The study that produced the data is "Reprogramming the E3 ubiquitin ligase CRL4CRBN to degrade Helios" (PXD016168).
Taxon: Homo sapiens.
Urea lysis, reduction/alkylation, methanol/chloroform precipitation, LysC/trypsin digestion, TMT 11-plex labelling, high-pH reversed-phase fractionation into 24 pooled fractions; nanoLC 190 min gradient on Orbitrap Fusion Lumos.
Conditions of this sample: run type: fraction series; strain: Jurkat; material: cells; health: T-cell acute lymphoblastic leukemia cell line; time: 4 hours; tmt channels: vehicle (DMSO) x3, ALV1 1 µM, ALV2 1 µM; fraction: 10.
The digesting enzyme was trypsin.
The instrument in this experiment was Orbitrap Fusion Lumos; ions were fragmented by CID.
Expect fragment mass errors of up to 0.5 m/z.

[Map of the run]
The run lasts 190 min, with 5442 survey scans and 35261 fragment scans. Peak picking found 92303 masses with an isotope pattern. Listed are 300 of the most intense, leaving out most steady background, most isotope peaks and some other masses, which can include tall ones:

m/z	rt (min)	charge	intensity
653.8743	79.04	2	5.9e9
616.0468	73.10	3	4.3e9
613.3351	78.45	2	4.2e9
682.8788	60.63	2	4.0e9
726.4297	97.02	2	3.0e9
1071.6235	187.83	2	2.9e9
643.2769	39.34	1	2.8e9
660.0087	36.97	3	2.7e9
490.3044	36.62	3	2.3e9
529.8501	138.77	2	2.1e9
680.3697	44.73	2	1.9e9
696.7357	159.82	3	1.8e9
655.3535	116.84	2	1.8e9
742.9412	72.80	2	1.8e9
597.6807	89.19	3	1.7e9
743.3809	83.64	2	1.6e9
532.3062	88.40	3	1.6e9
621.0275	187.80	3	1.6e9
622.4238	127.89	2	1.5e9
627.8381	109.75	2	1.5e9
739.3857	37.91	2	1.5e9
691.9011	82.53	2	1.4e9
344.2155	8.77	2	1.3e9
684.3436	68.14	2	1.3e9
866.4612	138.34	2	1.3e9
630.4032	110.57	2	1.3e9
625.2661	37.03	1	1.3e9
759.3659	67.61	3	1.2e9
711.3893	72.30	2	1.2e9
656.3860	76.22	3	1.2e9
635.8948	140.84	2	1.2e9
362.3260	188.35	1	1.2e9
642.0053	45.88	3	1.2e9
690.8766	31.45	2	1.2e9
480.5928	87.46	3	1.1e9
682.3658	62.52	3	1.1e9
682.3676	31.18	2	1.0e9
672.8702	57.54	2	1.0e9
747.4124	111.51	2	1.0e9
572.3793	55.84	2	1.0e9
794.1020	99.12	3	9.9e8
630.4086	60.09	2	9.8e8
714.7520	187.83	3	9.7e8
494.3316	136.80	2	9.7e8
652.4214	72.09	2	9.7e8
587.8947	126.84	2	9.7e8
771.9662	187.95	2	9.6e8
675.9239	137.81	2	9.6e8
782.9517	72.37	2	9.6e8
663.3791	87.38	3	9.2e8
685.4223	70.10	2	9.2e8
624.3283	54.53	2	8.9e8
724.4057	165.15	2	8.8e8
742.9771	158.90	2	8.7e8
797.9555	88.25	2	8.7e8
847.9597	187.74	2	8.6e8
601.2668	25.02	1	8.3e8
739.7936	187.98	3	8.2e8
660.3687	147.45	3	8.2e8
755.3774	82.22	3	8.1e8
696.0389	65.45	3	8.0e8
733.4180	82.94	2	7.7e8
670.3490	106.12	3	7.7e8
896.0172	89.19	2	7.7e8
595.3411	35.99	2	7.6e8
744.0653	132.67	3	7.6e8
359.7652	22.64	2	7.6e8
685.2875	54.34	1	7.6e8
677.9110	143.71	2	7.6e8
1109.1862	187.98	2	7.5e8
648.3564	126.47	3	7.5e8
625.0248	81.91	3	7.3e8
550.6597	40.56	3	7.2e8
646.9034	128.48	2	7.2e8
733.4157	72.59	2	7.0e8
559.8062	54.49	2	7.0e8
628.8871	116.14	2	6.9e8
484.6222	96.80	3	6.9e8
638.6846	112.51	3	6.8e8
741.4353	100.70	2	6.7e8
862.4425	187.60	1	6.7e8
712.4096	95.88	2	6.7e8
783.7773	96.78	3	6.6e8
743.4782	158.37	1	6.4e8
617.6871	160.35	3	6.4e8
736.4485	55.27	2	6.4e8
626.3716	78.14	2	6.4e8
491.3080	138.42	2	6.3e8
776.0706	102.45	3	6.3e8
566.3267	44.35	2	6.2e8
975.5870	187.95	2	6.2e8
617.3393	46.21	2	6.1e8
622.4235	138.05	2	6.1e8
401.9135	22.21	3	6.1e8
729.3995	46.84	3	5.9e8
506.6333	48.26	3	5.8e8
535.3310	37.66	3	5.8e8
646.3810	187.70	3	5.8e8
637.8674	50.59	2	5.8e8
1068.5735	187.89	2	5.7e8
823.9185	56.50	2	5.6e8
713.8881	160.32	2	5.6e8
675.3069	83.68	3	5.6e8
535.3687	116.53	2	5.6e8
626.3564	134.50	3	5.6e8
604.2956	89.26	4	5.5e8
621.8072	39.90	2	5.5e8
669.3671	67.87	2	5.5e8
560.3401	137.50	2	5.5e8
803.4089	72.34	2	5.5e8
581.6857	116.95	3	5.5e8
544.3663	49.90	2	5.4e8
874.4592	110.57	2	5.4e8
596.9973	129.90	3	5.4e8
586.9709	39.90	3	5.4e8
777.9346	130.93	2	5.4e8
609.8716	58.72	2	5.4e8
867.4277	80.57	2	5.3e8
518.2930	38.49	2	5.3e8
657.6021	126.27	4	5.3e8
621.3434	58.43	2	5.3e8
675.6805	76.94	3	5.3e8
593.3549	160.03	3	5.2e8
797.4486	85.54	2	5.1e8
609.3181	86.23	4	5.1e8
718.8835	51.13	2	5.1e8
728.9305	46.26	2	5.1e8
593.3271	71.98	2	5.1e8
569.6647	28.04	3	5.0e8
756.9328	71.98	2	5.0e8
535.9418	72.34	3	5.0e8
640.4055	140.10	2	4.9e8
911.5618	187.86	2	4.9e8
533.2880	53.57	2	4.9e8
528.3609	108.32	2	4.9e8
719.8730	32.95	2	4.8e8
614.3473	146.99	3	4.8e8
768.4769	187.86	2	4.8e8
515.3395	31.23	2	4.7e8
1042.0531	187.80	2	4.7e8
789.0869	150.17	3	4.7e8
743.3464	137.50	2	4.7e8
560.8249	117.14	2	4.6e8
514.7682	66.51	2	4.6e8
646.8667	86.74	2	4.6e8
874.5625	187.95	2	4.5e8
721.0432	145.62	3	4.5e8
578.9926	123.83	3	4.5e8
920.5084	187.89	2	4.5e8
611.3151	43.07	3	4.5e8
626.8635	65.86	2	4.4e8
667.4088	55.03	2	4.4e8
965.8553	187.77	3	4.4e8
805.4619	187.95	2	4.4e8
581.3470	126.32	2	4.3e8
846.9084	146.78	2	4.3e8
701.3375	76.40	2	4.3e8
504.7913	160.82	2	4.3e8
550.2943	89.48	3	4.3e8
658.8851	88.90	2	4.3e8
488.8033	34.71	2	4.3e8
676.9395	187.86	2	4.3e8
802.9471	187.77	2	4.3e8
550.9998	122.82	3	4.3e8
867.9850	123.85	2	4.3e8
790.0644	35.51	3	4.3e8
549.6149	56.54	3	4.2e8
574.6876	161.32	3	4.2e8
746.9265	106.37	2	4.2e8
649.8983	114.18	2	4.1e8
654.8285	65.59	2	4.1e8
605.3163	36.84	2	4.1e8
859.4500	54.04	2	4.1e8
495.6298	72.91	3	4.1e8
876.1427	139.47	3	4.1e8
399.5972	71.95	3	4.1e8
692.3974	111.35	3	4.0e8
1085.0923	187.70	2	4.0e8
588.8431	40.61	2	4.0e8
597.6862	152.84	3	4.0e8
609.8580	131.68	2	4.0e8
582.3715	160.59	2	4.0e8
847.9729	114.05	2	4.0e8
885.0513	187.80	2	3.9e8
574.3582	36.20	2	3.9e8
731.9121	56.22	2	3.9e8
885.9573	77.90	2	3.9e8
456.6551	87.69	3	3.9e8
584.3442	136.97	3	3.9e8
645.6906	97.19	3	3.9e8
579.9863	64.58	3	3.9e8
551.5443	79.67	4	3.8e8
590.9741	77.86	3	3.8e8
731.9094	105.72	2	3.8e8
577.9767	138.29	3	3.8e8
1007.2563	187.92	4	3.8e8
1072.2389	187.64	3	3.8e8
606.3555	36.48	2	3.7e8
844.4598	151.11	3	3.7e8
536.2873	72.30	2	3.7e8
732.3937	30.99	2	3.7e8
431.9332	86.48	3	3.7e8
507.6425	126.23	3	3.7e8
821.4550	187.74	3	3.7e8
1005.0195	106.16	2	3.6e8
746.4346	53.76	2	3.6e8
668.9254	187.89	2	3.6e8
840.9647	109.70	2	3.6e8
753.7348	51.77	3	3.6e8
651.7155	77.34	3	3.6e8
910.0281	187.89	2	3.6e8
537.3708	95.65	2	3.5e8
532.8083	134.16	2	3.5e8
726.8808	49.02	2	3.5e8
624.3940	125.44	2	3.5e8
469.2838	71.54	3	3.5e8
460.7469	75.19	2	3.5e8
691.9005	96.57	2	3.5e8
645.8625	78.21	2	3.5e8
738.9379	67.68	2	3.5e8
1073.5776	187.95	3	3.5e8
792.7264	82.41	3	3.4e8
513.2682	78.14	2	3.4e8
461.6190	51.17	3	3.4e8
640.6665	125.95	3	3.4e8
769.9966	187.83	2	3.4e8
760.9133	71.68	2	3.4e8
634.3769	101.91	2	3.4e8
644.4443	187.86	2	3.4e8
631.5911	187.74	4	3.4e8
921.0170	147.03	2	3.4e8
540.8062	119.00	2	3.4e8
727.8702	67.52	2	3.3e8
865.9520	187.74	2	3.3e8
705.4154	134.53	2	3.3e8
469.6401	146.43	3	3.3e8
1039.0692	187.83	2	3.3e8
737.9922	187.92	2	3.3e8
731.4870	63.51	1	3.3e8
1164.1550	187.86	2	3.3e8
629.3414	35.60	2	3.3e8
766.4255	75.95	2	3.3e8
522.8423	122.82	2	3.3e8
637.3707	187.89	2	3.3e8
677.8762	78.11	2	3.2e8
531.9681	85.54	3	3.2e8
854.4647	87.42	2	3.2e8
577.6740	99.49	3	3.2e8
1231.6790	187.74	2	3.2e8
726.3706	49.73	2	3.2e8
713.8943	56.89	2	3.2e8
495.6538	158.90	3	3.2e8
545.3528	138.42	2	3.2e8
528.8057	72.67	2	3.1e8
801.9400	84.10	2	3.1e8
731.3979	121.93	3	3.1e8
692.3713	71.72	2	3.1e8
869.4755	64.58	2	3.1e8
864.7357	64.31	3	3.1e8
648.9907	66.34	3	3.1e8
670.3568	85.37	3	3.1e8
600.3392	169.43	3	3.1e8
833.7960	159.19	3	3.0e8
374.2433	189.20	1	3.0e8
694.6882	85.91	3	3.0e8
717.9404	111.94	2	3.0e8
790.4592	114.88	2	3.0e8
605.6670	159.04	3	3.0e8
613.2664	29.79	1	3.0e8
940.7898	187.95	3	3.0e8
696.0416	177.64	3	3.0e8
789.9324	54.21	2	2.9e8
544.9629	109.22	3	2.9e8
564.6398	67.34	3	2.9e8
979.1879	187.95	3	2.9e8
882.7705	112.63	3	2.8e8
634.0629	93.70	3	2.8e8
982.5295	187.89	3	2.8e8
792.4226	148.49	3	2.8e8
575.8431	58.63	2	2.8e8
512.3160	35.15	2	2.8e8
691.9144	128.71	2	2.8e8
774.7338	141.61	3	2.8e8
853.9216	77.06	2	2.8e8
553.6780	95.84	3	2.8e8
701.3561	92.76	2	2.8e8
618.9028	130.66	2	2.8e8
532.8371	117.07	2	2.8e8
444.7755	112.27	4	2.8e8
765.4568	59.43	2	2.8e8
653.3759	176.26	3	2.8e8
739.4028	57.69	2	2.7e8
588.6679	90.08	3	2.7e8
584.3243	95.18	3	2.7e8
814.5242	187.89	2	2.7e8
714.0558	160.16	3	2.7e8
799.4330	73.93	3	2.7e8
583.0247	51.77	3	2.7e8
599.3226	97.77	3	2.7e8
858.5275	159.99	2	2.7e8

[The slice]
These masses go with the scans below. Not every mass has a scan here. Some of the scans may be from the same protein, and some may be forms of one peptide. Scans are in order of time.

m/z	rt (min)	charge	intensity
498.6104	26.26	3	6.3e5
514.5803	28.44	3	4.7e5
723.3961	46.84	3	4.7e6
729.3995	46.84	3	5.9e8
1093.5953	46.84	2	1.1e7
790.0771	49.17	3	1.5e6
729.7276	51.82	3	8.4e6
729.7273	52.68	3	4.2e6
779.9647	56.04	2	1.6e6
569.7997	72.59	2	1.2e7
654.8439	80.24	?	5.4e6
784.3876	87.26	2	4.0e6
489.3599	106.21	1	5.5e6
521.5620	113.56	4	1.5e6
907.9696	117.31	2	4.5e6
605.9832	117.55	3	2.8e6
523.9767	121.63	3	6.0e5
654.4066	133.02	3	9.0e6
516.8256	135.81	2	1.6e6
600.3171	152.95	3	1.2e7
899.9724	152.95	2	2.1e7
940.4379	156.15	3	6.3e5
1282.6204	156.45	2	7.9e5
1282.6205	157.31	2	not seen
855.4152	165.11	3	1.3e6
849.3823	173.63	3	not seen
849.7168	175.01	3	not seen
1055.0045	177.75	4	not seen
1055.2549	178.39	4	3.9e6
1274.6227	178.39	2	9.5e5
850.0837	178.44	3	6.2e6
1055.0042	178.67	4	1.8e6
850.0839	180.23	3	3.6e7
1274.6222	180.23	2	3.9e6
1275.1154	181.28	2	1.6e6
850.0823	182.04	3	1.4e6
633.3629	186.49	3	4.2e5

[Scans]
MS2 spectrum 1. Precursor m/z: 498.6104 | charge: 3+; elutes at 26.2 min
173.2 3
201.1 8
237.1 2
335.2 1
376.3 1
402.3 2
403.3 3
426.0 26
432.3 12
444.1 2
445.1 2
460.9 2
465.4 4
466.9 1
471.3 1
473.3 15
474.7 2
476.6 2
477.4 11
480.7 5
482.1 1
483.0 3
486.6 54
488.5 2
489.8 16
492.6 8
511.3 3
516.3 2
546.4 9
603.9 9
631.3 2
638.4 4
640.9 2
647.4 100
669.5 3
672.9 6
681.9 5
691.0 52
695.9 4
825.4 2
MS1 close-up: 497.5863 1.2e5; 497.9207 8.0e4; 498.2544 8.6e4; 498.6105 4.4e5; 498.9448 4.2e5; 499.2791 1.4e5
Annotation: 647.4: y10++, 691.0: y11++, 426.0: y10-H2O+++, 489.8: y7++, 473.3: y2, 432.3: y6++, 603.9: y9++, 546.4: y8++, 492.6: prec-H2O+++, 201.1: b2, 681.9: y11-H2O++, 638.4: y10-H2O++, 173.2: a2, 669.5: y4, 403.3: b4, 511.3: b10++, 631.3: b6, 237.1: y2++, 516.3: b5, 825.4: b8, 376.3: y1
Putative peptide: ISSDLDGHPVPK[TMT6plex], probability 99%

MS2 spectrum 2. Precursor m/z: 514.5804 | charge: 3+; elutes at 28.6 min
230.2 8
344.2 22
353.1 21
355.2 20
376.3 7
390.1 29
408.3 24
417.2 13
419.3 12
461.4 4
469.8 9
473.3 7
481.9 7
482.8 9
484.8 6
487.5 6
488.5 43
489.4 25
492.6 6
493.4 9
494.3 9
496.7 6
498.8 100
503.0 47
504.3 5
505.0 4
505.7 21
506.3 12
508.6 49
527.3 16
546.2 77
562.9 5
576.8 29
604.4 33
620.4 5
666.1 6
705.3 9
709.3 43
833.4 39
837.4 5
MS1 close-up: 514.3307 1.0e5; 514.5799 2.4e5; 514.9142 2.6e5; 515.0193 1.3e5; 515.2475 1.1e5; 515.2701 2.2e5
Annotation: 498.8: b7++, 546.2: y5, 508.6: prec-H2O+++, 709.3: y6, 833.4: b6, 604.4: b4, 576.8: b9++, 390.1: y3, 408.3: b6-H2O++, 355.2: y6++, 527.3: b8++, 417.2: b6++, 419.3: y7++, 705.3: b5, 469.8: y8++, 837.4: y7, 620.4: b10++
Putative peptide: [TMT6plex]-GPGYTQYGVSM[Oxidation]H, probability 99%

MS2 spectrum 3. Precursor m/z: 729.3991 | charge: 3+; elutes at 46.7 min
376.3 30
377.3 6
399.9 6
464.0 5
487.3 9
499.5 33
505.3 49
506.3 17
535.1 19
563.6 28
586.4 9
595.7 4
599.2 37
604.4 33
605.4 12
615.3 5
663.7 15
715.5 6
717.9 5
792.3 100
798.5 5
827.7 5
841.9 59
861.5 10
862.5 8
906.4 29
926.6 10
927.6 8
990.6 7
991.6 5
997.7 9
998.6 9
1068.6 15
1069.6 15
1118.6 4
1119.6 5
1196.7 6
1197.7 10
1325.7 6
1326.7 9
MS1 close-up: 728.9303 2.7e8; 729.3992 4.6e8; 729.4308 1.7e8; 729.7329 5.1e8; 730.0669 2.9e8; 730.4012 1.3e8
Annotation: 792.3: b13++, 841.9: b14++, 505.3: y2, 599.2: b10++, 499.5: b7++, 604.4: y3, 376.3: y1, 563.6: b9++, 535.1: b8++, 506.3: y2 13C, 1068.6: b8, 663.7: b11++, 605.4: y3 13C, 861.5: y5, 926.6: b6, 487.3: y2-H2O, 997.7: b7, 586.4: y3-H2O or y9-H2O++, 927.6: b6 13C, 990.6: y6, 1196.7: b10, 377.3: y1 13C, 1325.7: b11, 715.5: y4-H2O, 991.6: y6 13C, 798.5: b5, 1118.6: y8, 595.7: y9++
Putative peptide: [TMT6plex]-QLQQAQAAGAEQEVEK[TMT6plex], probability 99%

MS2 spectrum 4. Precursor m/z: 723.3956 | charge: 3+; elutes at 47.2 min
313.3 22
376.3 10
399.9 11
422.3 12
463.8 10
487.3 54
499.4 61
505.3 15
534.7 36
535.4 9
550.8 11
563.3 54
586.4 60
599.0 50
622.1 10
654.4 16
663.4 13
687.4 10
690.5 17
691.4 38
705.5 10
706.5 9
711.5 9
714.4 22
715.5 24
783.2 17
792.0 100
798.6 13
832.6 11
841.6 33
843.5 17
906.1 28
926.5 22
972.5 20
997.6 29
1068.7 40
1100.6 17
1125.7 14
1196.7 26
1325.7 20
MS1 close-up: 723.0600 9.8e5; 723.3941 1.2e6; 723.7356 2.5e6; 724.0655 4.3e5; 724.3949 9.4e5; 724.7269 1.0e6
Compared with scan 3, the neutral mass is about 18.01 Da lighter. The peaks in common include that scan's b9++, b10, b10++, b11, b11++, b13++, b14++ and y1. Moved by the same mass: that scan's y2 to 487.3, y3 to 586.4, y5 to 843.5, y6 to 972.5, y8 to 1100.6.
Annotation: 792.0: b13++, 499.4: b7++, 586.4: y3, 563.3: b9++, 487.3: y2, 599.0: b10++, 1068.7: b8, 534.7: b8++, 841.6: b14++, 997.6: b7, 906.1: y15++, 1196.7: b10, 715.5: y4, 926.5: b6, 1325.7: b11, 972.5: y6, 783.2: b13-H2O++, 843.5: y5, 1100.6: y8, 654.4: b11-H2O++, 1125.7: b9, 663.4: b11++, 798.6: b5, 422.3: y5++, 399.9: b5++, 550.8: y8++, 832.6: b14-H2O++, 463.8: b6++, 376.3: y1, 622.1: y10++
Putative peptide: [TMT6plex]-QLQQAQAAGAEQEVE[Dehydrated]K[TMT6plex], probability 85%

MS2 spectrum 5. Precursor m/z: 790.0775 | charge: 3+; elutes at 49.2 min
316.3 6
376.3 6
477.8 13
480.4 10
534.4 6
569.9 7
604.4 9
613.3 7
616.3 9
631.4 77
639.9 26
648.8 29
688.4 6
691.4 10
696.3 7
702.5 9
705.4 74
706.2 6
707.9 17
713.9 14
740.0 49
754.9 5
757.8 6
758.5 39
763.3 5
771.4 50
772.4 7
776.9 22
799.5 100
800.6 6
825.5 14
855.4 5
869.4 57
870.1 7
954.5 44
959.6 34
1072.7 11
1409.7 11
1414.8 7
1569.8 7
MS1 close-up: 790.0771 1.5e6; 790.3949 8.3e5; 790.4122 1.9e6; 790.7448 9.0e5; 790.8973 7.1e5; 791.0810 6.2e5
Annotation: 799.5: y6, 631.4: y4, 705.4: b11++, 869.4: b14++, 954.5: b6, 959.6: y7, 648.8: b10++, 639.9: b10-H2O++, 707.9: y12++, 825.5: b5, 477.8: b6++, 1072.7: y8, 1409.7: b11, 480.4: y7++, 702.5: y5, 604.4: b9-H2O++, 569.9: b8++, 696.3: b11-H2O++, 613.3: b9++, 1569.8: b12, 1414.8: y12, 316.3: y4++, 376.3: y1, 688.4: b4, 534.4: y3, 800.6: y6 13C, 763.3: y13-H2O++
Putative peptide: [TMT6plex]-GC[Carbamidomethyl]QLHEPSSALC[Carbamidomethyl]PAPSAK[TMT6plex], probability 99%

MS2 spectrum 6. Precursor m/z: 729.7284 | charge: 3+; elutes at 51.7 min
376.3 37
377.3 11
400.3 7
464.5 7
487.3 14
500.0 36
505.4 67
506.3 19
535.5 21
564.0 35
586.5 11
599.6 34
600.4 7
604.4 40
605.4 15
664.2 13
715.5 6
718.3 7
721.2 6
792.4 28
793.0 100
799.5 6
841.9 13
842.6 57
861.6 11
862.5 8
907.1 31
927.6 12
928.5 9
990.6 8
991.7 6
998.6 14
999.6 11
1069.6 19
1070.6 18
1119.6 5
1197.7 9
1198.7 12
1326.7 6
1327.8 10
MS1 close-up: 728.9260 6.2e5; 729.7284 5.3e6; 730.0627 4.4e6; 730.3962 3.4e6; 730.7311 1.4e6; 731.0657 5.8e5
Annotation: 505.4: y2, 604.4: y3, 376.3: y1, 500.0: b7++, 564.0: b9++, 599.6: b10++, 792.4: b13++, 535.5: b8++, 1069.6: b8, 506.3: y2 13C, 605.4: y3 13C, 487.3: y2-H2O, 998.6: b7, 841.9: b14++, 664.2: b11++, 927.6: b6, 861.6: y5, 586.5: y3-H2O or y9-H2O++, 999.6: b7 13C, 377.3: y1 13C, 928.5: b6 13C, 1197.7: b10, 990.6: y6, 862.5: y5 13C, 464.5: b6++, 400.3: b5++, 715.5: y4-H2O, 799.5: b5, 991.7: y6 13C, 1326.7: b11
Putative peptide: [TMT6plex]-QLQ[Deamidated]QAQAAGAEQEVEK[TMT6plex], probability 45%; or [TMT6plex]-Q[Deamidated]LQQAQAAGAEQEVEK[TMT6plex], probability 40%; or [TMT6plex]-QLQQ[Deamidated]AQAAGAEQEVEK[TMT6plex], probability 10%
Same sequence; the site is what is uncertain.

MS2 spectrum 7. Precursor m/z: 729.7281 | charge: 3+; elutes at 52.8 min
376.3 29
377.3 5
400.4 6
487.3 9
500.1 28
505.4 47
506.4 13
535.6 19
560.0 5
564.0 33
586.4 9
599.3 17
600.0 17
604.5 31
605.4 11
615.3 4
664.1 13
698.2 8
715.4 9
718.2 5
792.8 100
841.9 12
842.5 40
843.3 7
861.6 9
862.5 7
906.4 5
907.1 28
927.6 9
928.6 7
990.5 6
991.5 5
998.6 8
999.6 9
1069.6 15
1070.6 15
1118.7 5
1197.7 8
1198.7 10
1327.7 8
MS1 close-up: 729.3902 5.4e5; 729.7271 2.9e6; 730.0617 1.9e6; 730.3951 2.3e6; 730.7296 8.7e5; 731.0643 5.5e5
Against scan 3, this peptide measures about 0.99 Da heavier. The peaks in common include that scan's b13++, b14++, y1, y2, y3, y5, y6 and y8.
Annotation: 792.8: b13++, 505.4: y2, 564.0: b9++, 604.5: y3, 376.3: y1, 535.6: b8++, 599.3: b10++, 1069.6: b8, 664.1: b11++, 506.4: y2 13C, 841.9: b14++, 605.4: y3 13C, 861.6: y5, 927.6: b6, 586.4: y3-H2O or y9-H2O++, 715.4: y4-H2O, 998.6: b7, 1197.7: b10, 928.6: b6 13C, 862.5: y5 13C, 990.5: y6, 400.4: b5++, 560.0: y8++, 1118.7: y8, 377.3: y1 13C
Putative peptide: [TMT6plex]-Q[Deamidated]LQQAQAAGAEQEVEK[TMT6plex], probability 55%; or [TMT6plex]-QLQ[Deamidated]QAQAAGAEQEVEK[TMT6plex], probability 30%; or [TMT6plex]-QLQQ[Deamidated]AQAAGAEQEVEK[TMT6plex], probability 5%
Same sequence; the site is what is uncertain.

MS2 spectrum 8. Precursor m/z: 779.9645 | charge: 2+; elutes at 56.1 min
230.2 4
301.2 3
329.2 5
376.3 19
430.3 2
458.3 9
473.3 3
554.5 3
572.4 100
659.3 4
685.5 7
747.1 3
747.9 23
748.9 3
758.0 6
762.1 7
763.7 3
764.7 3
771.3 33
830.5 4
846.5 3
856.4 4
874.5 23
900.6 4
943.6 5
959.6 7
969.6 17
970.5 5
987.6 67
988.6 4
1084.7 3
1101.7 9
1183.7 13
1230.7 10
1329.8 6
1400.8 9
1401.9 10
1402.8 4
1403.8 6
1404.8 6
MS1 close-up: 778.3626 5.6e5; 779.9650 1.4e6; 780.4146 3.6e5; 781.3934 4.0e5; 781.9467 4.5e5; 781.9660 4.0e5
Annotation: 572.4: y3, 987.6: y7, 771.3: prec-H2O++, 874.5: b6, 376.3: y1, 969.6: b7-H2O, 1183.7: b9, 1230.7: y9, 1101.7: y8, 458.3: b2, 685.5: y4, 959.6: a7, 329.2: b1, 856.4: b6-H2O, 900.6: y6, 659.3: b4, 988.6: y7 13C, 301.2: a1, 846.5: a6, 430.3: a2
Putative peptide: [TMT6plex]-VENSNTIPVK[TMT6plex], probability 99%

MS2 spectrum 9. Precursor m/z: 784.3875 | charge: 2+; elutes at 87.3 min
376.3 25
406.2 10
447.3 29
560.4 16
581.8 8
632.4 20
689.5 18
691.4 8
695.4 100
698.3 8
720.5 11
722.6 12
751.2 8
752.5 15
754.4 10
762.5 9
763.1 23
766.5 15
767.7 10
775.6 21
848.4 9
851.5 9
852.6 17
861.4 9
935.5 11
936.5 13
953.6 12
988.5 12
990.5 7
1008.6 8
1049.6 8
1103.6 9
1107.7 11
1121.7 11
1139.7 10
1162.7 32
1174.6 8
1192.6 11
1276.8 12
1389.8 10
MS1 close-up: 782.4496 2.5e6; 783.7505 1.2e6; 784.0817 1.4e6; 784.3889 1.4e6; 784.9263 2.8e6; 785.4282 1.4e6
Annotation: 1162.7: b9, 775.6: prec-H2O++, 632.4: b4, 936.5: y8, 1276.8: b10, 720.5: y6, 935.5: b7, 406.2: y3, 1389.8: b11, 848.4: b6, 1103.6: y10-NH3, 691.4: a5, 1174.6: y11-NH3
Putative peptide: [TMT6plex]-M[Oxidation]AAISESNINLC[Carbamidomethyl], probability 99%

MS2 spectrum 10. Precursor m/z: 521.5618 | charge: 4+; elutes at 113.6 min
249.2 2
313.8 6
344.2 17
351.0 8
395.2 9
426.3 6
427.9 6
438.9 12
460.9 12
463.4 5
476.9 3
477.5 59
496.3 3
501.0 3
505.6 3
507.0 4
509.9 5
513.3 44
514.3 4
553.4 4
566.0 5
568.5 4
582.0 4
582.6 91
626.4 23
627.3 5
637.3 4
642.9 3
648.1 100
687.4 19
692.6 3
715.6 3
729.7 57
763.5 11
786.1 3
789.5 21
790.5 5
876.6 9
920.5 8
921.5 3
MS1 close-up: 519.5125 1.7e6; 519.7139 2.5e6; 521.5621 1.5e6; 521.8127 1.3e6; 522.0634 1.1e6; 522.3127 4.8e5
Annotation: 648.1: b8++, 582.6: b7++, 477.5: b5++, 729.7: b9++, 513.3: y4, 626.4: y5, 789.5: y6, 460.9: y7++, 395.2: y6++, 920.5: y7, 351.0: b2++, 426.3: y3, 313.8: y5++, 427.9: b4++, 790.5: y6 13C, 627.3: y5 13C, 566.0: y9++, 514.3: y4 13C, 692.6: y12++, 496.3: y4-NH3, 786.1: b10++, 921.5: y7 13C
Putative peptide: [TMT6plex]-K[TMT6plex]IPGVPIMYISNHR, probability 99%

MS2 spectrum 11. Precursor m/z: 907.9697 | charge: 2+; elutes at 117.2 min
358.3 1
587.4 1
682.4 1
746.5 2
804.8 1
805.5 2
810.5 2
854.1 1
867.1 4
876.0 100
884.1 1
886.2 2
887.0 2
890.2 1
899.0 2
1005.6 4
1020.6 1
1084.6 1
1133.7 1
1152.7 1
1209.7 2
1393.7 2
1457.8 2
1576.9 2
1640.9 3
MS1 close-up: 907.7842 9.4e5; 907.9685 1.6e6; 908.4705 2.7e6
Annotation: 1005.6: y8, 1640.9: b12, 810.5: b5, 682.4: y5, 1133.7: b8, 358.3: b1, 1020.6: b7
Putative peptide: [TMT6plex]-QTM[Oxidation]GFPLLTYQDR, probability 90%

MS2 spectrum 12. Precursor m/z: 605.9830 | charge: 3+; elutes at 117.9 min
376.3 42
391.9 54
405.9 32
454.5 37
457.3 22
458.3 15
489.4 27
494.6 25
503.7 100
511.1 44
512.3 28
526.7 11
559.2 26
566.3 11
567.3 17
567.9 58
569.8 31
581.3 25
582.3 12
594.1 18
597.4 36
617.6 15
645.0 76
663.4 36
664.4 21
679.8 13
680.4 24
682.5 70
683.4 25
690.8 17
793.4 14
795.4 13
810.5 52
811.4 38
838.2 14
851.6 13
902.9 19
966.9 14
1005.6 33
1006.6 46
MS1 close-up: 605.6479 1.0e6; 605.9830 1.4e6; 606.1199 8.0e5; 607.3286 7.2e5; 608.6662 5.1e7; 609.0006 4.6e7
Annotation: 503.7: y8++, 682.5: y5, 810.5: b5, 511.1: b7++, 454.5: b6++, 663.4: b4, 1005.6: y8, 683.4: y5 13C, 581.3: y4, 567.3: b8++, 793.4: b5-NH3, 795.4: y6, 582.3: y4 13C
Putative peptide: [TMT6plex]-QTM[Oxidation]GFPLLTYQDR via the M+1 peak, probability 99%

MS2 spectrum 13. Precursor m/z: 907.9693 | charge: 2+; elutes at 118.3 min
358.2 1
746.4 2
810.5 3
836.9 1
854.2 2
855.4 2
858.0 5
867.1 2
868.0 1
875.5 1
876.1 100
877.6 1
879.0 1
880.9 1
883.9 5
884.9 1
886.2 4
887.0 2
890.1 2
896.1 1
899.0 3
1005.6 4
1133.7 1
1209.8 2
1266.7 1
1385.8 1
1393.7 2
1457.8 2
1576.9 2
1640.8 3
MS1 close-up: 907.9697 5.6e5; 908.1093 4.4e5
The same precursor as scan 11. Shared peaks include scan 11's b5, b8, b12 and y8.
Annotation: 1005.6: y8, 899.0: prec-H2O++, 1640.8: b12, 810.5: b5, 1133.7: b8
Putative peptide: [TMT6plex]-QTM[Oxidation]GFPLLTYQDR, probability 90%

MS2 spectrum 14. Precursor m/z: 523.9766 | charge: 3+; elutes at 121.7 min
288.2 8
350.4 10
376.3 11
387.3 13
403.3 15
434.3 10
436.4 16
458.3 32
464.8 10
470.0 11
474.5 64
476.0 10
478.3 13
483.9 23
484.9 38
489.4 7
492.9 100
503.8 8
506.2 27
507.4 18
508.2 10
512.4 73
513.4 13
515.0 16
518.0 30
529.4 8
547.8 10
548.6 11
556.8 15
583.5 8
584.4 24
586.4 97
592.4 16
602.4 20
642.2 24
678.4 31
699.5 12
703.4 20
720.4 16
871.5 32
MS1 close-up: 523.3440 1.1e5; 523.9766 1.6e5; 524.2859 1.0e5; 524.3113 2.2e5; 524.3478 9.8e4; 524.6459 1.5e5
Annotation: 492.9: b7++, 586.4: y6, 512.4: b8-H2O++ or y5-NH3, 871.5: b6, 458.3: y4, 518.0: prec-H2O+++, 642.2: b11++, 483.9: b7-H2O++, 436.4: b6++, 592.4: b10++, 556.8: b9++, 387.3: y3, 699.5: y7, 464.8: y9++, 350.4: y7++, 529.4: y5, 583.5: b10-H2O++, 288.2: y2
Putative peptide: [TMT6plex]-AVLENN[Deamidated]LGAAVLR, probability 55%; or [TMT6plex]-AVLEN[Deamidated]NLGAAVLR, probability 40%
Same sequence; the site is what is uncertain.

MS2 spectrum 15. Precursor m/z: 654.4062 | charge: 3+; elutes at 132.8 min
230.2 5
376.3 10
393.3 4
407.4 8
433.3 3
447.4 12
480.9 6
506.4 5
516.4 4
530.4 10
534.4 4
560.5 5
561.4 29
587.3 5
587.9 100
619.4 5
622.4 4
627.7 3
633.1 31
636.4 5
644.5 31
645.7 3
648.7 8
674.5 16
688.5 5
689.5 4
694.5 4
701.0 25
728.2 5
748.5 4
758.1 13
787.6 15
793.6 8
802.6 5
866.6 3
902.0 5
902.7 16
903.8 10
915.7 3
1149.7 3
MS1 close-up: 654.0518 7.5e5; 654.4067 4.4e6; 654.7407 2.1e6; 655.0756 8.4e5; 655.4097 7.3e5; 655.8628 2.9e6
Annotation: 587.9: b6++, 644.5: b7++, 561.4: y3, 701.0: b8++, 902.7: y6, 674.5: y4, 787.6: y5, 758.1: b9++, 447.4: y2, 376.3: y1, 903.8: y6 13C, 530.4: b5++, 793.6: b10++, 407.4: b3++, 480.9: b4++, 587.3: b1
Putative peptide: [TMT6plex]-K[TMT6plex]PEFVDIINAK[TMT6plex], probability 99%

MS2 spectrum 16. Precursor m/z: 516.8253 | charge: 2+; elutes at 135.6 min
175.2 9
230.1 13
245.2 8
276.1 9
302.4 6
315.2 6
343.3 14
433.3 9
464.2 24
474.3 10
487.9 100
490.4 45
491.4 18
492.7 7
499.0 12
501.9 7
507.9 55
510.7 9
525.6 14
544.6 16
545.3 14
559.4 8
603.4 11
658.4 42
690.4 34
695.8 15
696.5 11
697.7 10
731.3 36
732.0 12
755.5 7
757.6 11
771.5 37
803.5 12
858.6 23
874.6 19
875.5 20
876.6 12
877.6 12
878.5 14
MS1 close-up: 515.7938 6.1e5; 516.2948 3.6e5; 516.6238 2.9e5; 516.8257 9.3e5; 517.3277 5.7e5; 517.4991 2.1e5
Annotation: 507.9: prec-H2O++, 658.4: b4, 771.5: b5, 858.6: b6, 545.3: b3, 474.3: b2, 175.2: y1, 245.2: y2-NH3 or y4++, 559.4: y5
Putative peptide: [TMT6plex]-MLALISR, probability 85%; or [TMT6plex]-LMALISR, probability 5%
The peaks leave doubt about the order of one residue pair.

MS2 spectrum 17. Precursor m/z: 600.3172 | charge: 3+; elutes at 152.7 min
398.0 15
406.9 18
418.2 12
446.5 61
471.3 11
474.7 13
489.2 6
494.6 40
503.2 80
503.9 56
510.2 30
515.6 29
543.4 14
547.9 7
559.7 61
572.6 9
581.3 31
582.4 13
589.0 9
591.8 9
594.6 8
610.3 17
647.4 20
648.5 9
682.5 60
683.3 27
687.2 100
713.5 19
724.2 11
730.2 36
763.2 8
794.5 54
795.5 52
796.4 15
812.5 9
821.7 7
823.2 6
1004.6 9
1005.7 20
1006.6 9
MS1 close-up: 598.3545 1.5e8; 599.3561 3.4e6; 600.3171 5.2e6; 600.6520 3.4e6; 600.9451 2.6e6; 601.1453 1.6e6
Compared with scan 11, this peptide measures about 16.00 Da lighter. Recurring here: that scan's y8. Shifted by that mass: scan 11's b5 to 794.5, b7 to 1004.6.
Annotation: 503.2: y8++ or b7++, 446.5: b6++, 559.7: b8++, 682.5: y5 or b10-H2O++, 794.5: b5, 581.3: y4, 1005.7: y8, 647.4: b4, 582.4: y4 13C, 418.2: y3, 1006.6: y8 13C, 1004.6: b7, 648.5: b4 13C, 594.6: prec-H2O+++
Putative peptide: [TMT6plex]-QTMGFPLLTYQDR, probability 99%

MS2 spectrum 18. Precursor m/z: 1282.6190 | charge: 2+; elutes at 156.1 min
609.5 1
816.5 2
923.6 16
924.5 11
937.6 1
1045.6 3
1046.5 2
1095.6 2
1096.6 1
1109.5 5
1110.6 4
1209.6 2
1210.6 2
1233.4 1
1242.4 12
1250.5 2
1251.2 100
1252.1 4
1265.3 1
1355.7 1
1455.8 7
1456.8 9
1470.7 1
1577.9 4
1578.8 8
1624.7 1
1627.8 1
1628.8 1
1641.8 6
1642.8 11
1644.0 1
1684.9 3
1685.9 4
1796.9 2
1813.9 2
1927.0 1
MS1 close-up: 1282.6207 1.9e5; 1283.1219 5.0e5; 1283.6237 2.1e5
Annotation: 923.6: y9, 924.5: y9 13C, 1455.8: y14, 1641.8: b13, 1109.5: b8, 1684.9: y17, 609.5: y5, 1355.7: b10, 1624.7: b13-NH3
Putative peptide: [TMT6plex]-DFM[Oxidation]IQGGDFVNGDGTGVASIYR, probability 90%

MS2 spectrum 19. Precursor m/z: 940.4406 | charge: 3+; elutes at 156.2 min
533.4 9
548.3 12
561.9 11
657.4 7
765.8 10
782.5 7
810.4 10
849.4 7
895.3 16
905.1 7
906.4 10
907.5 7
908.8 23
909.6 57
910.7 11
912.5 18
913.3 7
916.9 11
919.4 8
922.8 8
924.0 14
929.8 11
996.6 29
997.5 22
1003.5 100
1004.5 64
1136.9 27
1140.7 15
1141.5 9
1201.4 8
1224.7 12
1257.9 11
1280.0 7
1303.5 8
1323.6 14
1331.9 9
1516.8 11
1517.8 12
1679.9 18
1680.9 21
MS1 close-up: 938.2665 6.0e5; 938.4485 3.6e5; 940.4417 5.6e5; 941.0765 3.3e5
Annotation: 1003.5: y9, 1004.5: y9 13C, 909.6: b6, 996.6: b7, 1136.9: b18++, 908.8: b13++, 997.5: b7 13C, 1680.9: b12 13C, 912.5: y15++, 1679.9: b12, 1140.7: y10, 548.3: y4, 1517.8: b11 13C, 910.7: b6 13C, 1257.9: b20++, 1516.8: b11, 810.4: b5, 906.4: y8, 533.4: b3, 1141.5: y10 13C, 1201.4: b19++, 907.5: y8 13C, 849.4: y7
Putative peptide: [TMT6plex]-GFVYNVSPYMEYHPGGEDELMR, probability 99%

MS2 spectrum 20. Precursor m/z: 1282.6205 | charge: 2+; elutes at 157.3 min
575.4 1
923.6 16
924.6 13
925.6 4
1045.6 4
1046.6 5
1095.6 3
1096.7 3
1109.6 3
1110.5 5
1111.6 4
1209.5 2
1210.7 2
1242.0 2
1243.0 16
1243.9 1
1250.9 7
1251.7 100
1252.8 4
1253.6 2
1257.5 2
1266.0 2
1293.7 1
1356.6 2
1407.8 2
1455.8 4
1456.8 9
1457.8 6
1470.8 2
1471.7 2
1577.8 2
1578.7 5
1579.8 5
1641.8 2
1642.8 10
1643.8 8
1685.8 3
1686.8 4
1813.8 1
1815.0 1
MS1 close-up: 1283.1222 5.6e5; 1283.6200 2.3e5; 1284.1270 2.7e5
Same precursor as scan 18. Recurring here: that scan's b8, b13, y9 and y14.
Annotation: 923.6: y9, 1110.5: y21++, 1455.8: y14, 1109.6: b8, 1095.6: y11, 1209.5: y12, 1641.8: b13, 1210.7: y12 13C
Putative peptide: [TMT6plex]-DFM[Oxidation]IQGGDFVNGDGTGVASIYR, probability 60%

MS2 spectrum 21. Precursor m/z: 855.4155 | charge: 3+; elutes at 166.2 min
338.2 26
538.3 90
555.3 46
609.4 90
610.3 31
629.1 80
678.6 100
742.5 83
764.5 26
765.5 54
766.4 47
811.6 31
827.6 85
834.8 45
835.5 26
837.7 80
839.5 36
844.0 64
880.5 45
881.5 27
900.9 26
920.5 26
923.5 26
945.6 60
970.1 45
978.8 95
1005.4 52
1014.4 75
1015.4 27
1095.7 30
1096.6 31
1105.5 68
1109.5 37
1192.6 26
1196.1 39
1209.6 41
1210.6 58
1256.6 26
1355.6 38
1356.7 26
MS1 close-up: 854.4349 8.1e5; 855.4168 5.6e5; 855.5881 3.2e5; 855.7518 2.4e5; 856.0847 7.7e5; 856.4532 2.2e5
Same neutral mass as scan 18, in a different charge state, but 10 min later. Recurring here: scan 18's b8, b10, y5 and y9.
Annotation: 978.8: b17++, 538.3: y4, 609.4: y5, 1014.4: b18++, 765.5: y7, 880.5: b5, 1209.6: y12, 1355.6: b10, 1109.5: b8, 610.3: y5 13C, 1095.7: y11, 881.5: b5 13C, 338.2: y2, 1356.7: b10 13C, 923.5: y9, 920.5: b6-NH3, 1192.6: y12-NH3, 1256.6: b9
Putative peptide: [TMT6plex]-DFM[Oxidation]IQGGDFVNGDGTGVASIYR, probability 90%

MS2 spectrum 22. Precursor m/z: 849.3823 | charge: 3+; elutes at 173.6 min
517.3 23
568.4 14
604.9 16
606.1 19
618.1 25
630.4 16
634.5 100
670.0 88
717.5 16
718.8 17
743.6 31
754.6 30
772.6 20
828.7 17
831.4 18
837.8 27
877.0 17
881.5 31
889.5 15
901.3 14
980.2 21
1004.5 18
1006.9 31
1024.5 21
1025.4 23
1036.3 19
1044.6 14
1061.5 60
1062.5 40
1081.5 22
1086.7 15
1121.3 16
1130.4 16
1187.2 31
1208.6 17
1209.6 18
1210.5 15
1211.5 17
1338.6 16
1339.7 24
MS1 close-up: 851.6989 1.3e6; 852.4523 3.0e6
Annotation: 634.5: b3 or b8++, 670.0: b9++, 1061.5: y10, 1062.5: y10 13C, 743.6: b10++, 517.3: y4, 1024.5: b6, 1004.5: y9, 1208.6: y11, 630.4: y5, 717.5: y6, 604.9: y11++, 1338.6: b9, 889.5: y8
Putative peptide: [TMT6plex]-MC[Carbamidomethyl]INM[Oxidation]EWGAFGDDGSLNDIR, probability 50%; or [TMT6plex]-M[Oxidation]C[Carbamidomethyl]INMEWGAFGDDGSLNDIR, probability 50%
Same sequence; the site is what is uncertain.

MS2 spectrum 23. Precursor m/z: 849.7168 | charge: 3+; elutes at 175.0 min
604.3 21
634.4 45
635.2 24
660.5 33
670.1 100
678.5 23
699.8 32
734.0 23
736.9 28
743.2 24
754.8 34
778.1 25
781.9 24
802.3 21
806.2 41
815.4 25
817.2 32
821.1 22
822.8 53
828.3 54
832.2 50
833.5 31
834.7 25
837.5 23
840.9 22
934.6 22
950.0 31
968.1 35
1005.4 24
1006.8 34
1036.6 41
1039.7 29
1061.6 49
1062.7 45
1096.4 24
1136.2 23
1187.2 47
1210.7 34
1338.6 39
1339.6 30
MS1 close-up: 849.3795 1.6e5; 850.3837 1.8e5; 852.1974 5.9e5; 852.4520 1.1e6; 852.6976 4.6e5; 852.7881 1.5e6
Annotation: 1061.6: y10, 1338.6: b9, 1210.7: b7, 950.0: b15-H2O++, 1339.6: b9 13C, 1005.4: y18++
Putative peptide: [TMT6plex]-M[Oxidation]C[Carbamidomethyl]INMEWGAFGDDGSLNDIR via the M+1 peak, probability 35%; or [TMT6plex]-MC[Carbamidomethyl]INM[Oxidation]EWGAFGDDGSLNDIR via the M+1 peak, probability 25%
Same sequence; the site is what is uncertain.

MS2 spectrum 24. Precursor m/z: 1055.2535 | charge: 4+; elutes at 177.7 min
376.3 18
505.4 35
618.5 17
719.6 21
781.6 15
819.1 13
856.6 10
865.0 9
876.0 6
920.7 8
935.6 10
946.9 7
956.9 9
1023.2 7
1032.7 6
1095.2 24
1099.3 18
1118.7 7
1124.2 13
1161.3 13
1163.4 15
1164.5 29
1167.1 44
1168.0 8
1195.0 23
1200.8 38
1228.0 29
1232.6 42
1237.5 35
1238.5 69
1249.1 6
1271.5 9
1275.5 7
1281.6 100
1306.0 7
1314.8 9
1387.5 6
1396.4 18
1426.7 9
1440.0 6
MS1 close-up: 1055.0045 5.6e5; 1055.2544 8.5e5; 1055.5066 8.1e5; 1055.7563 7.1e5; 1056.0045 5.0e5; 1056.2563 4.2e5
Annotation: 1281.6: b30+++, 1238.5: b29+++, 1167.1: b27+++, 1200.8: b28+++, 505.4: y2, 1228.0: b18++, 1095.2: b25+++, 719.6: y4, 1099.3: b16++, 376.3: y1, 1396.4: b21++, 618.5: y3, 1163.4: b17++, 1124.2: b26+++, 819.1: b18+++, 856.6: b12++, 935.6: y6, 1271.5: b19++, 1426.7: y10, 1314.8: b20++, 920.7: b13++, 1032.7: y7-H2O, 1440.0: b22++
Putative peptide: [TMT6plex]-QLHAYEVEYHVLQDELQESSYSC[Carbamidomethyl]EDSETLEK[TMT6plex] via the M+1 peak, probability 75%; or [TMT6plex]-Q[Deamidated]LHAYEVEYHVLQDELQESSYSC[Carbamidomethyl]EDSETLEK[TMT6plex], probability 5%
Deamidation and a 13C precursor both add about 1 Da.

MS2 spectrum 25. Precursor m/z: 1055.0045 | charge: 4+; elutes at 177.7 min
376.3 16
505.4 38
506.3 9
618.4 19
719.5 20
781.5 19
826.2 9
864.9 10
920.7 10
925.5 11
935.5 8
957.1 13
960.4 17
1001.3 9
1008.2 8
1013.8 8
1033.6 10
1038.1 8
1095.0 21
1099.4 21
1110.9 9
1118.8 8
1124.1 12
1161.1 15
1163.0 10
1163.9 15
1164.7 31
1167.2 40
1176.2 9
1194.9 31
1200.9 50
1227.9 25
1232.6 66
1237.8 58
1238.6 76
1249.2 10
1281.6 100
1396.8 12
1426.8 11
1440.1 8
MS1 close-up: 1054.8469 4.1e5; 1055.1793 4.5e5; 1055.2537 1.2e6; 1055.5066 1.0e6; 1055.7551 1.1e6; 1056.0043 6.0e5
Annotation: 1281.6: b30+++, 1238.6: b29+++, 1200.9: b28+++, 1167.2: b27+++, 505.4: y2, 1227.9: b18++, 1095.0: b25+++, 1099.4: b16++, 719.5: y4, 618.4: y3, 960.4: b22+++, 376.3: y1, 1426.8: y10, 1033.6: y7-NH3 or b15-H2O++, 920.7: b13++, 1163.0: b17++, 506.3: y2 13C, 1013.8: b23+++, 935.5: y6, 1440.1: b22++
Putative peptide: [TMT6plex]-QLHAYEVEYHVLQDELQESSYSC[Carbamidomethyl]EDSETLEK[TMT6plex], probability 90%

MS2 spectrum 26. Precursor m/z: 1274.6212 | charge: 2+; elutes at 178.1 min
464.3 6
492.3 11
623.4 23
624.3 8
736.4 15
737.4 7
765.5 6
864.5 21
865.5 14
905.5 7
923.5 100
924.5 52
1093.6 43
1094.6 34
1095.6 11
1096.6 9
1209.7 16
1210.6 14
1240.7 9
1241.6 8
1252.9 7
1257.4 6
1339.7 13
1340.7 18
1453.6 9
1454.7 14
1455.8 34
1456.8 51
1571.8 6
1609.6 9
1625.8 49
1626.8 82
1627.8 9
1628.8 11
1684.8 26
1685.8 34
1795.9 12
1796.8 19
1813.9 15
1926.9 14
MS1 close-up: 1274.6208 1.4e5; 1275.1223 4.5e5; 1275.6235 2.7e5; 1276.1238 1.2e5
Compared with scan 18, the neutral mass is about 16.00 Da lighter. Shared peaks include that scan's y9, y14 and y17. Moved by the same mass: scan 18's b8 to 1093.6, b10 to 1339.7, b13 to 1625.8.
Annotation: 923.5: y9, 924.5: y9 13C, 1625.8: b13, 1093.6: b8, 1094.6: b8 13C, 1455.8: y14, 1684.8: y17, 623.4: b3, 864.5: b5, 1209.7: y12, 736.4: b4, 865.5: b5 13C, 1210.6: y12 13C, 1339.7: b10, 1795.9: y18-NH3, 492.3: b2, 1095.6: y11, 1628.8: y16 13C, 1627.8: y16, 1240.7: b9, 1096.6: y11 13C, 1453.6: b11, 1241.6: b9 13C, 624.3: b3 13C, 737.4: b4 13C, 905.5: y9-H2O, 464.3: a2, 765.5: y7
Putative peptide: [TMT6plex]-DFMIQGGDFVNGDGTGVASIYR, probability 99%

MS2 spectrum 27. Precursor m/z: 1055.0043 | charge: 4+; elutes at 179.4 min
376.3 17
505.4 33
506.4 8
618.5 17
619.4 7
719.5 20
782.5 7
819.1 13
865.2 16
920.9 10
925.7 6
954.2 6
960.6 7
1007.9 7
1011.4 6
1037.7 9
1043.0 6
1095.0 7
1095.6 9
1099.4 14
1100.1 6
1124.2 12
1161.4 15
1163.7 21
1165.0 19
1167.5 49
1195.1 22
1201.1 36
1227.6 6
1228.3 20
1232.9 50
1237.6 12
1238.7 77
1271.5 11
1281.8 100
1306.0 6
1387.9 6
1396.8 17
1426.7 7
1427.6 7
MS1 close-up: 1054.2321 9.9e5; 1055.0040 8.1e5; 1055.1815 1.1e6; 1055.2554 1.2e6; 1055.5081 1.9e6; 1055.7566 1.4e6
Same precursor as scan 25, but 2 min later. Shared peaks include scan 25's b18++, b25+++, b29+++, y1, y2, y3, y4 and y10.
Annotation: 1238.7: b29+++, 505.4: y2, 719.5: y4, 376.3: y1, 618.5: y3, 1099.4: b16++, 819.1: b18+++, 1124.2: b26+++, 1271.5: b19++, 920.9: b13++, 506.4: y2 13C, 1095.0: b25+++, 1426.7: y10, 619.4: y3 13C, 1427.6: y10 13C, 1227.6: b18++, 1011.4: y15++
Putative peptide: [TMT6plex]-QLHAYEVEYHVLQDELQESSYSC[Carbamidomethyl]EDSETLEK[TMT6plex], probability 90%

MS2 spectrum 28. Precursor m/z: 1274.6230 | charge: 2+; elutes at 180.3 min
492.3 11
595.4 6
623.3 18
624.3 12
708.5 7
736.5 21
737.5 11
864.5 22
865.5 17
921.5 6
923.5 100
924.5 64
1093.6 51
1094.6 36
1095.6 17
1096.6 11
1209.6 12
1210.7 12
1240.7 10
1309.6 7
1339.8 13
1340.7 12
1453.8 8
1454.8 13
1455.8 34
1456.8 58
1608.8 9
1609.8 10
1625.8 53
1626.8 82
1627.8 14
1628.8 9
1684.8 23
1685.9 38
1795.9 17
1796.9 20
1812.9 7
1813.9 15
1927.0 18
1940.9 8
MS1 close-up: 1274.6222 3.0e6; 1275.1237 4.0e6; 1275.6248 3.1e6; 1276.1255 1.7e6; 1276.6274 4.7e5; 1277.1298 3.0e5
Same precursor as scan 26, but 2 min later. Recurring here: scan 26's b11, b13, y9, y11, y12, y14, y16 and y17.
Annotation: 923.5: y9, 924.5: y9 13C, 1625.8: b13, 1093.6: b8, 1094.6: b8 13C, 1455.8: y14, 1684.8: y17, 864.5: b5, 736.5: b4, 1796.9: y18-NH3 13C, 623.3: b3, 1795.9: y18-NH3, 1095.6: y11, 1627.8: y16, 1339.8: b10, 1340.7: b10 13C, 1209.6: y12, 737.5: b4 13C, 1096.6: y11 13C, 492.3: b2, 1609.8: y16-H2O, 1240.7: b9, 1608.8: b13-NH3, 1628.8: y16 13C, 1453.8: b11, 595.4: a3, 921.5: b6
Putative peptide: [TMT6plex]-DFMIQGGDFVNGDGTGVASIYR, probability 99%

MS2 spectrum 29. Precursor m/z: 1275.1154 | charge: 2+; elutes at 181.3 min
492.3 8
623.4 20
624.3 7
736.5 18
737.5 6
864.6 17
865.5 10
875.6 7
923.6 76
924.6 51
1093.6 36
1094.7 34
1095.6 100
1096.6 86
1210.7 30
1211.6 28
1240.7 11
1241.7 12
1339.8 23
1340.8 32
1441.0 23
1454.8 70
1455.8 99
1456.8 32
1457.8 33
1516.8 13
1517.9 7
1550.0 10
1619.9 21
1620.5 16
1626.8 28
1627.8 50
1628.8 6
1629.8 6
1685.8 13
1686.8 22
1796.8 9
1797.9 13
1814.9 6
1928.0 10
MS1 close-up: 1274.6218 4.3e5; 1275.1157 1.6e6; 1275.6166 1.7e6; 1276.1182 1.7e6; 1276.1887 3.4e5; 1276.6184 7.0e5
Relative to scan 28, the neutral mass is about 0.98 Da heavier. Recurring here: that scan's b3, b4, b5, b8, b9, b10, y9 and y11.
Annotation: 1095.6: y11, 1096.6: y11 13C, 923.6: y9, 1454.8: b11, 924.6: y9 13C, 1093.6: b8, 1457.8: y14 13C, 1456.8: y14, 1210.7: y12, 1626.8: b13, 1211.6: y12 13C, 1339.8: b10, 623.4: b3, 736.5: b4, 864.6: b5, 1685.8: y17, 1240.7: b9, 865.5: b5 13C, 1796.8: y18-NH3, 492.3: b2, 624.3: b3 13C, 737.5: b4 13C
Putative peptide: [TMT6plex]-DFMIQGGDFVN[Deamidated]GDGTGVASIYR, probability 90%

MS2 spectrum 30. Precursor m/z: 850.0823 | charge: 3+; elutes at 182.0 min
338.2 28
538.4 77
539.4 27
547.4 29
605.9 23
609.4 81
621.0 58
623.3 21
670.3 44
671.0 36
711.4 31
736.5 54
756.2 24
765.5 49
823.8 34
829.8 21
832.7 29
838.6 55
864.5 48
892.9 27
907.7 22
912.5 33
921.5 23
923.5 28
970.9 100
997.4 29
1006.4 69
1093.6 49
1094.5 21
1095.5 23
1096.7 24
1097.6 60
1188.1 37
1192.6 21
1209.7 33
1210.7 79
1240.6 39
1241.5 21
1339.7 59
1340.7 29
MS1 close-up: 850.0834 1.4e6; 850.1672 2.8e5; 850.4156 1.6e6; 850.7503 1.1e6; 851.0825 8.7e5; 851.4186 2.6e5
The same neutral mass as scan 26, in a different charge state, but 4 min later. The peaks in common include scan 26's b5, b8, b9, b10, y7, y9, y11 and y12.
Annotation: 970.9: b17++, 609.4: y5, 538.4: y4, 1006.4: b18++, 1339.7: b10, 736.5: b4, 765.5: y7, 1093.6: b8, 864.5: b5, 1240.6: b9, 1209.7: y12, 547.4: b8++, 1340.7: b10 13C, 338.2: y2, 923.5: y9, 892.9: b15++, 539.4: y4 13C, 756.2: b12++, 1095.5: y11, 1192.6: y12-NH3, 623.3: b3, 1094.5: b8 13C, 1241.5: b9 13C
Putative peptide: [TMT6plex]-DFMIQGGDFVNGDGTGVASIYR, probability 99%

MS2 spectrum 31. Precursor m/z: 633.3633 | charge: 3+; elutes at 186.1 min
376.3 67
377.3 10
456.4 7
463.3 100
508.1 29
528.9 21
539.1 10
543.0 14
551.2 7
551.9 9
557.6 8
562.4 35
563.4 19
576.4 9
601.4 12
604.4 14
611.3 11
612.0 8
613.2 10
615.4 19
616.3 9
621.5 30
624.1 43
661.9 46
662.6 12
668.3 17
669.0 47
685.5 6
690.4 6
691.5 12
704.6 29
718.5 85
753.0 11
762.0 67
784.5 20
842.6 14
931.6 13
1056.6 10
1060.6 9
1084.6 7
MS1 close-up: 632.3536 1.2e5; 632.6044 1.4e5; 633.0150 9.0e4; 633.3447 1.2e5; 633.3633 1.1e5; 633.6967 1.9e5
Annotation: 463.3: y2, 718.5: b10++, 762.0: b11++, 376.3: y1, 661.9: b9++, 784.5: b5, 604.4: b8++, 931.6: b6, 691.5: y4, 753.0: b11-H2O++, 377.3: y1 13C, 576.4: y3, 1060.6: b7, 456.4: b2, 685.5: b4
Putative peptide: [TMT6plex]-IITQVFEM[Oxidation]DISK[TMT6plex], probability 99%

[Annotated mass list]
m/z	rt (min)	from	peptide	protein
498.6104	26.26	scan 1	ISSDLDGHPVPK[TMT6plex]	TKT
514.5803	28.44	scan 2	[TMT6plex]-GPGYTQYGVSM[Oxidation]H	POLR1B
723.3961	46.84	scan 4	[TMT6plex]-QLQQAQAAGAEQEVE[Dehydrated]K[TMT6plex]	FEN1
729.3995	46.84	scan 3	[TMT6plex]-QLQQAQAAGAEQEVEK[TMT6plex]	FEN1
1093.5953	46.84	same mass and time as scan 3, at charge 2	[TMT6plex]-QLQQAQAAGAEQEVEK[TMT6plex]	FEN1
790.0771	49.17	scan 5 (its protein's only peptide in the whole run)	[TMT6plex]-GC[Carbamidomethyl]QLHEPSSALC[Carbamidomethyl]PAPSAK[TMT6plex]	RIMBP3 (or a close relative) (rests on one peptide)
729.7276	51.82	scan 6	[TMT6plex]-QLQ[Deamidated]QAQAAGAEQEVEK[TMT6plex] (site uncertain)	FEN1
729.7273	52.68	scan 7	[TMT6plex]-Q[Deamidated]LQQAQAAGAEQEVEK[TMT6plex] (site uncertain)	FEN1
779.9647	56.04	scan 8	[TMT6plex]-VENSNTIPVK[TMT6plex]	a variant or close relative of ZMYM3
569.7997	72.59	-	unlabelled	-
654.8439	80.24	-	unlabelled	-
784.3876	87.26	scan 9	[TMT6plex]-M[Oxidation]AAISESNINLC[Carbamidomethyl]	TKT
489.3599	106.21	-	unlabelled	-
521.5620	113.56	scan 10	[TMT6plex]-K[TMT6plex]IPGVPIMYISNHR	FCF1
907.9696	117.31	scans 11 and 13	[TMT6plex]-QTM[Oxidation]GFPLLTYQDR	POLR1B
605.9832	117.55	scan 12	[TMT6plex]-QTM[Oxidation]GFPLLTYQDR via the M+1 peak	POLR1B
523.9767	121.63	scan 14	[TMT6plex]-AVLENN[Deamidated]LGAAVLR (site uncertain)	MAT2B
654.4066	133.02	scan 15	[TMT6plex]-K[TMT6plex]PEFVDIINAK[TMT6plex]	TPI1
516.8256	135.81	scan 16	[TMT6plex]-MLALISR	ARL8B
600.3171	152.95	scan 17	[TMT6plex]-QTMGFPLLTYQDR	POLR1B
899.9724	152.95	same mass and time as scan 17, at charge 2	[TMT6plex]-QTMGFPLLTYQDR	POLR1B
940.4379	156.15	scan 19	[TMT6plex]-GFVYNVSPYMEYHPGGEDELMR	CYB5R4
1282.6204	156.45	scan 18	[TMT6plex]-DFM[Oxidation]IQGGDFVNGDGTGVASIYR	PPIH
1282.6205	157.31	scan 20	[TMT6plex]-DFM[Oxidation]IQGGDFVNGDGTGVASIYR (uncertain)	PPIH, if the peptide is right
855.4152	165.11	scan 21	[TMT6plex]-DFM[Oxidation]IQGGDFVNGDGTGVASIYR	PPIH
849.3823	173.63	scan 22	[TMT6plex]-MC[Carbamidomethyl]INM[Oxidation]EWGAFGDDGSLNDIR (site uncertain)	HK2
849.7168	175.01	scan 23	[TMT6plex]-M[Oxidation]C[Carbamidomethyl]INMEWGAFGDDGSLNDIR via the M+1 peak (only a guess)	HK2, if the peptide is right
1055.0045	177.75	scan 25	[TMT6plex]-QLHAYEVEYHVLQDELQESSYSC[Carbamidomethyl]EDSETLEK[TMT6plex]	TBC1D4
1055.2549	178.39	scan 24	[TMT6plex]-QLHAYEVEYHVLQDELQESSYSC[Carbamidomethyl]EDSETLEK[TMT6plex] via the M+1 peak (uncertain)	TBC1D4
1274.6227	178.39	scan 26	[TMT6plex]-DFMIQGGDFVNGDGTGVASIYR	PPIH
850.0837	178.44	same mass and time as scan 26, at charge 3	[TMT6plex]-DFMIQGGDFVNGDGTGVASIYR	PPIH
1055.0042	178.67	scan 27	[TMT6plex]-QLHAYEVEYHVLQDELQESSYSC[Carbamidomethyl]EDSETLEK[TMT6plex]	TBC1D4
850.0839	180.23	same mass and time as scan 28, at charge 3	[TMT6plex]-DFMIQGGDFVNGDGTGVASIYR	PPIH
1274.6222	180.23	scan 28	[TMT6plex]-DFMIQGGDFVNGDGTGVASIYR	PPIH
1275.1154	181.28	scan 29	[TMT6plex]-DFMIQGGDFVN[Deamidated]GDGTGVASIYR	PPIH
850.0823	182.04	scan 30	[TMT6plex]-DFMIQGGDFVNGDGTGVASIYR	PPIH
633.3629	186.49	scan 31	[TMT6plex]-IITQVFEM[Oxidation]DISK[TMT6plex]	TBC1D4

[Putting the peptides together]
- Scans 1 and 9: 2 peptides of Transketolase (TKT, P29401). These scans cover residues 103-114 and 402-413 of its 623 residues.
- Scans 2, 11, 12, 13 and 17: 2 peptides of DNA-directed RNA polymerase I subunit RPA2 (POLR1B, Q9H9Y6). These scans cover residues 202-213 and 694-706 of its 1135 residues.
- Scans 24, 25, 27 and 31: 2 peptides of TBC1 domain family member 4 (TBC1D4, O60343). These scans cover residues 1159-1201 of its 1298 residues.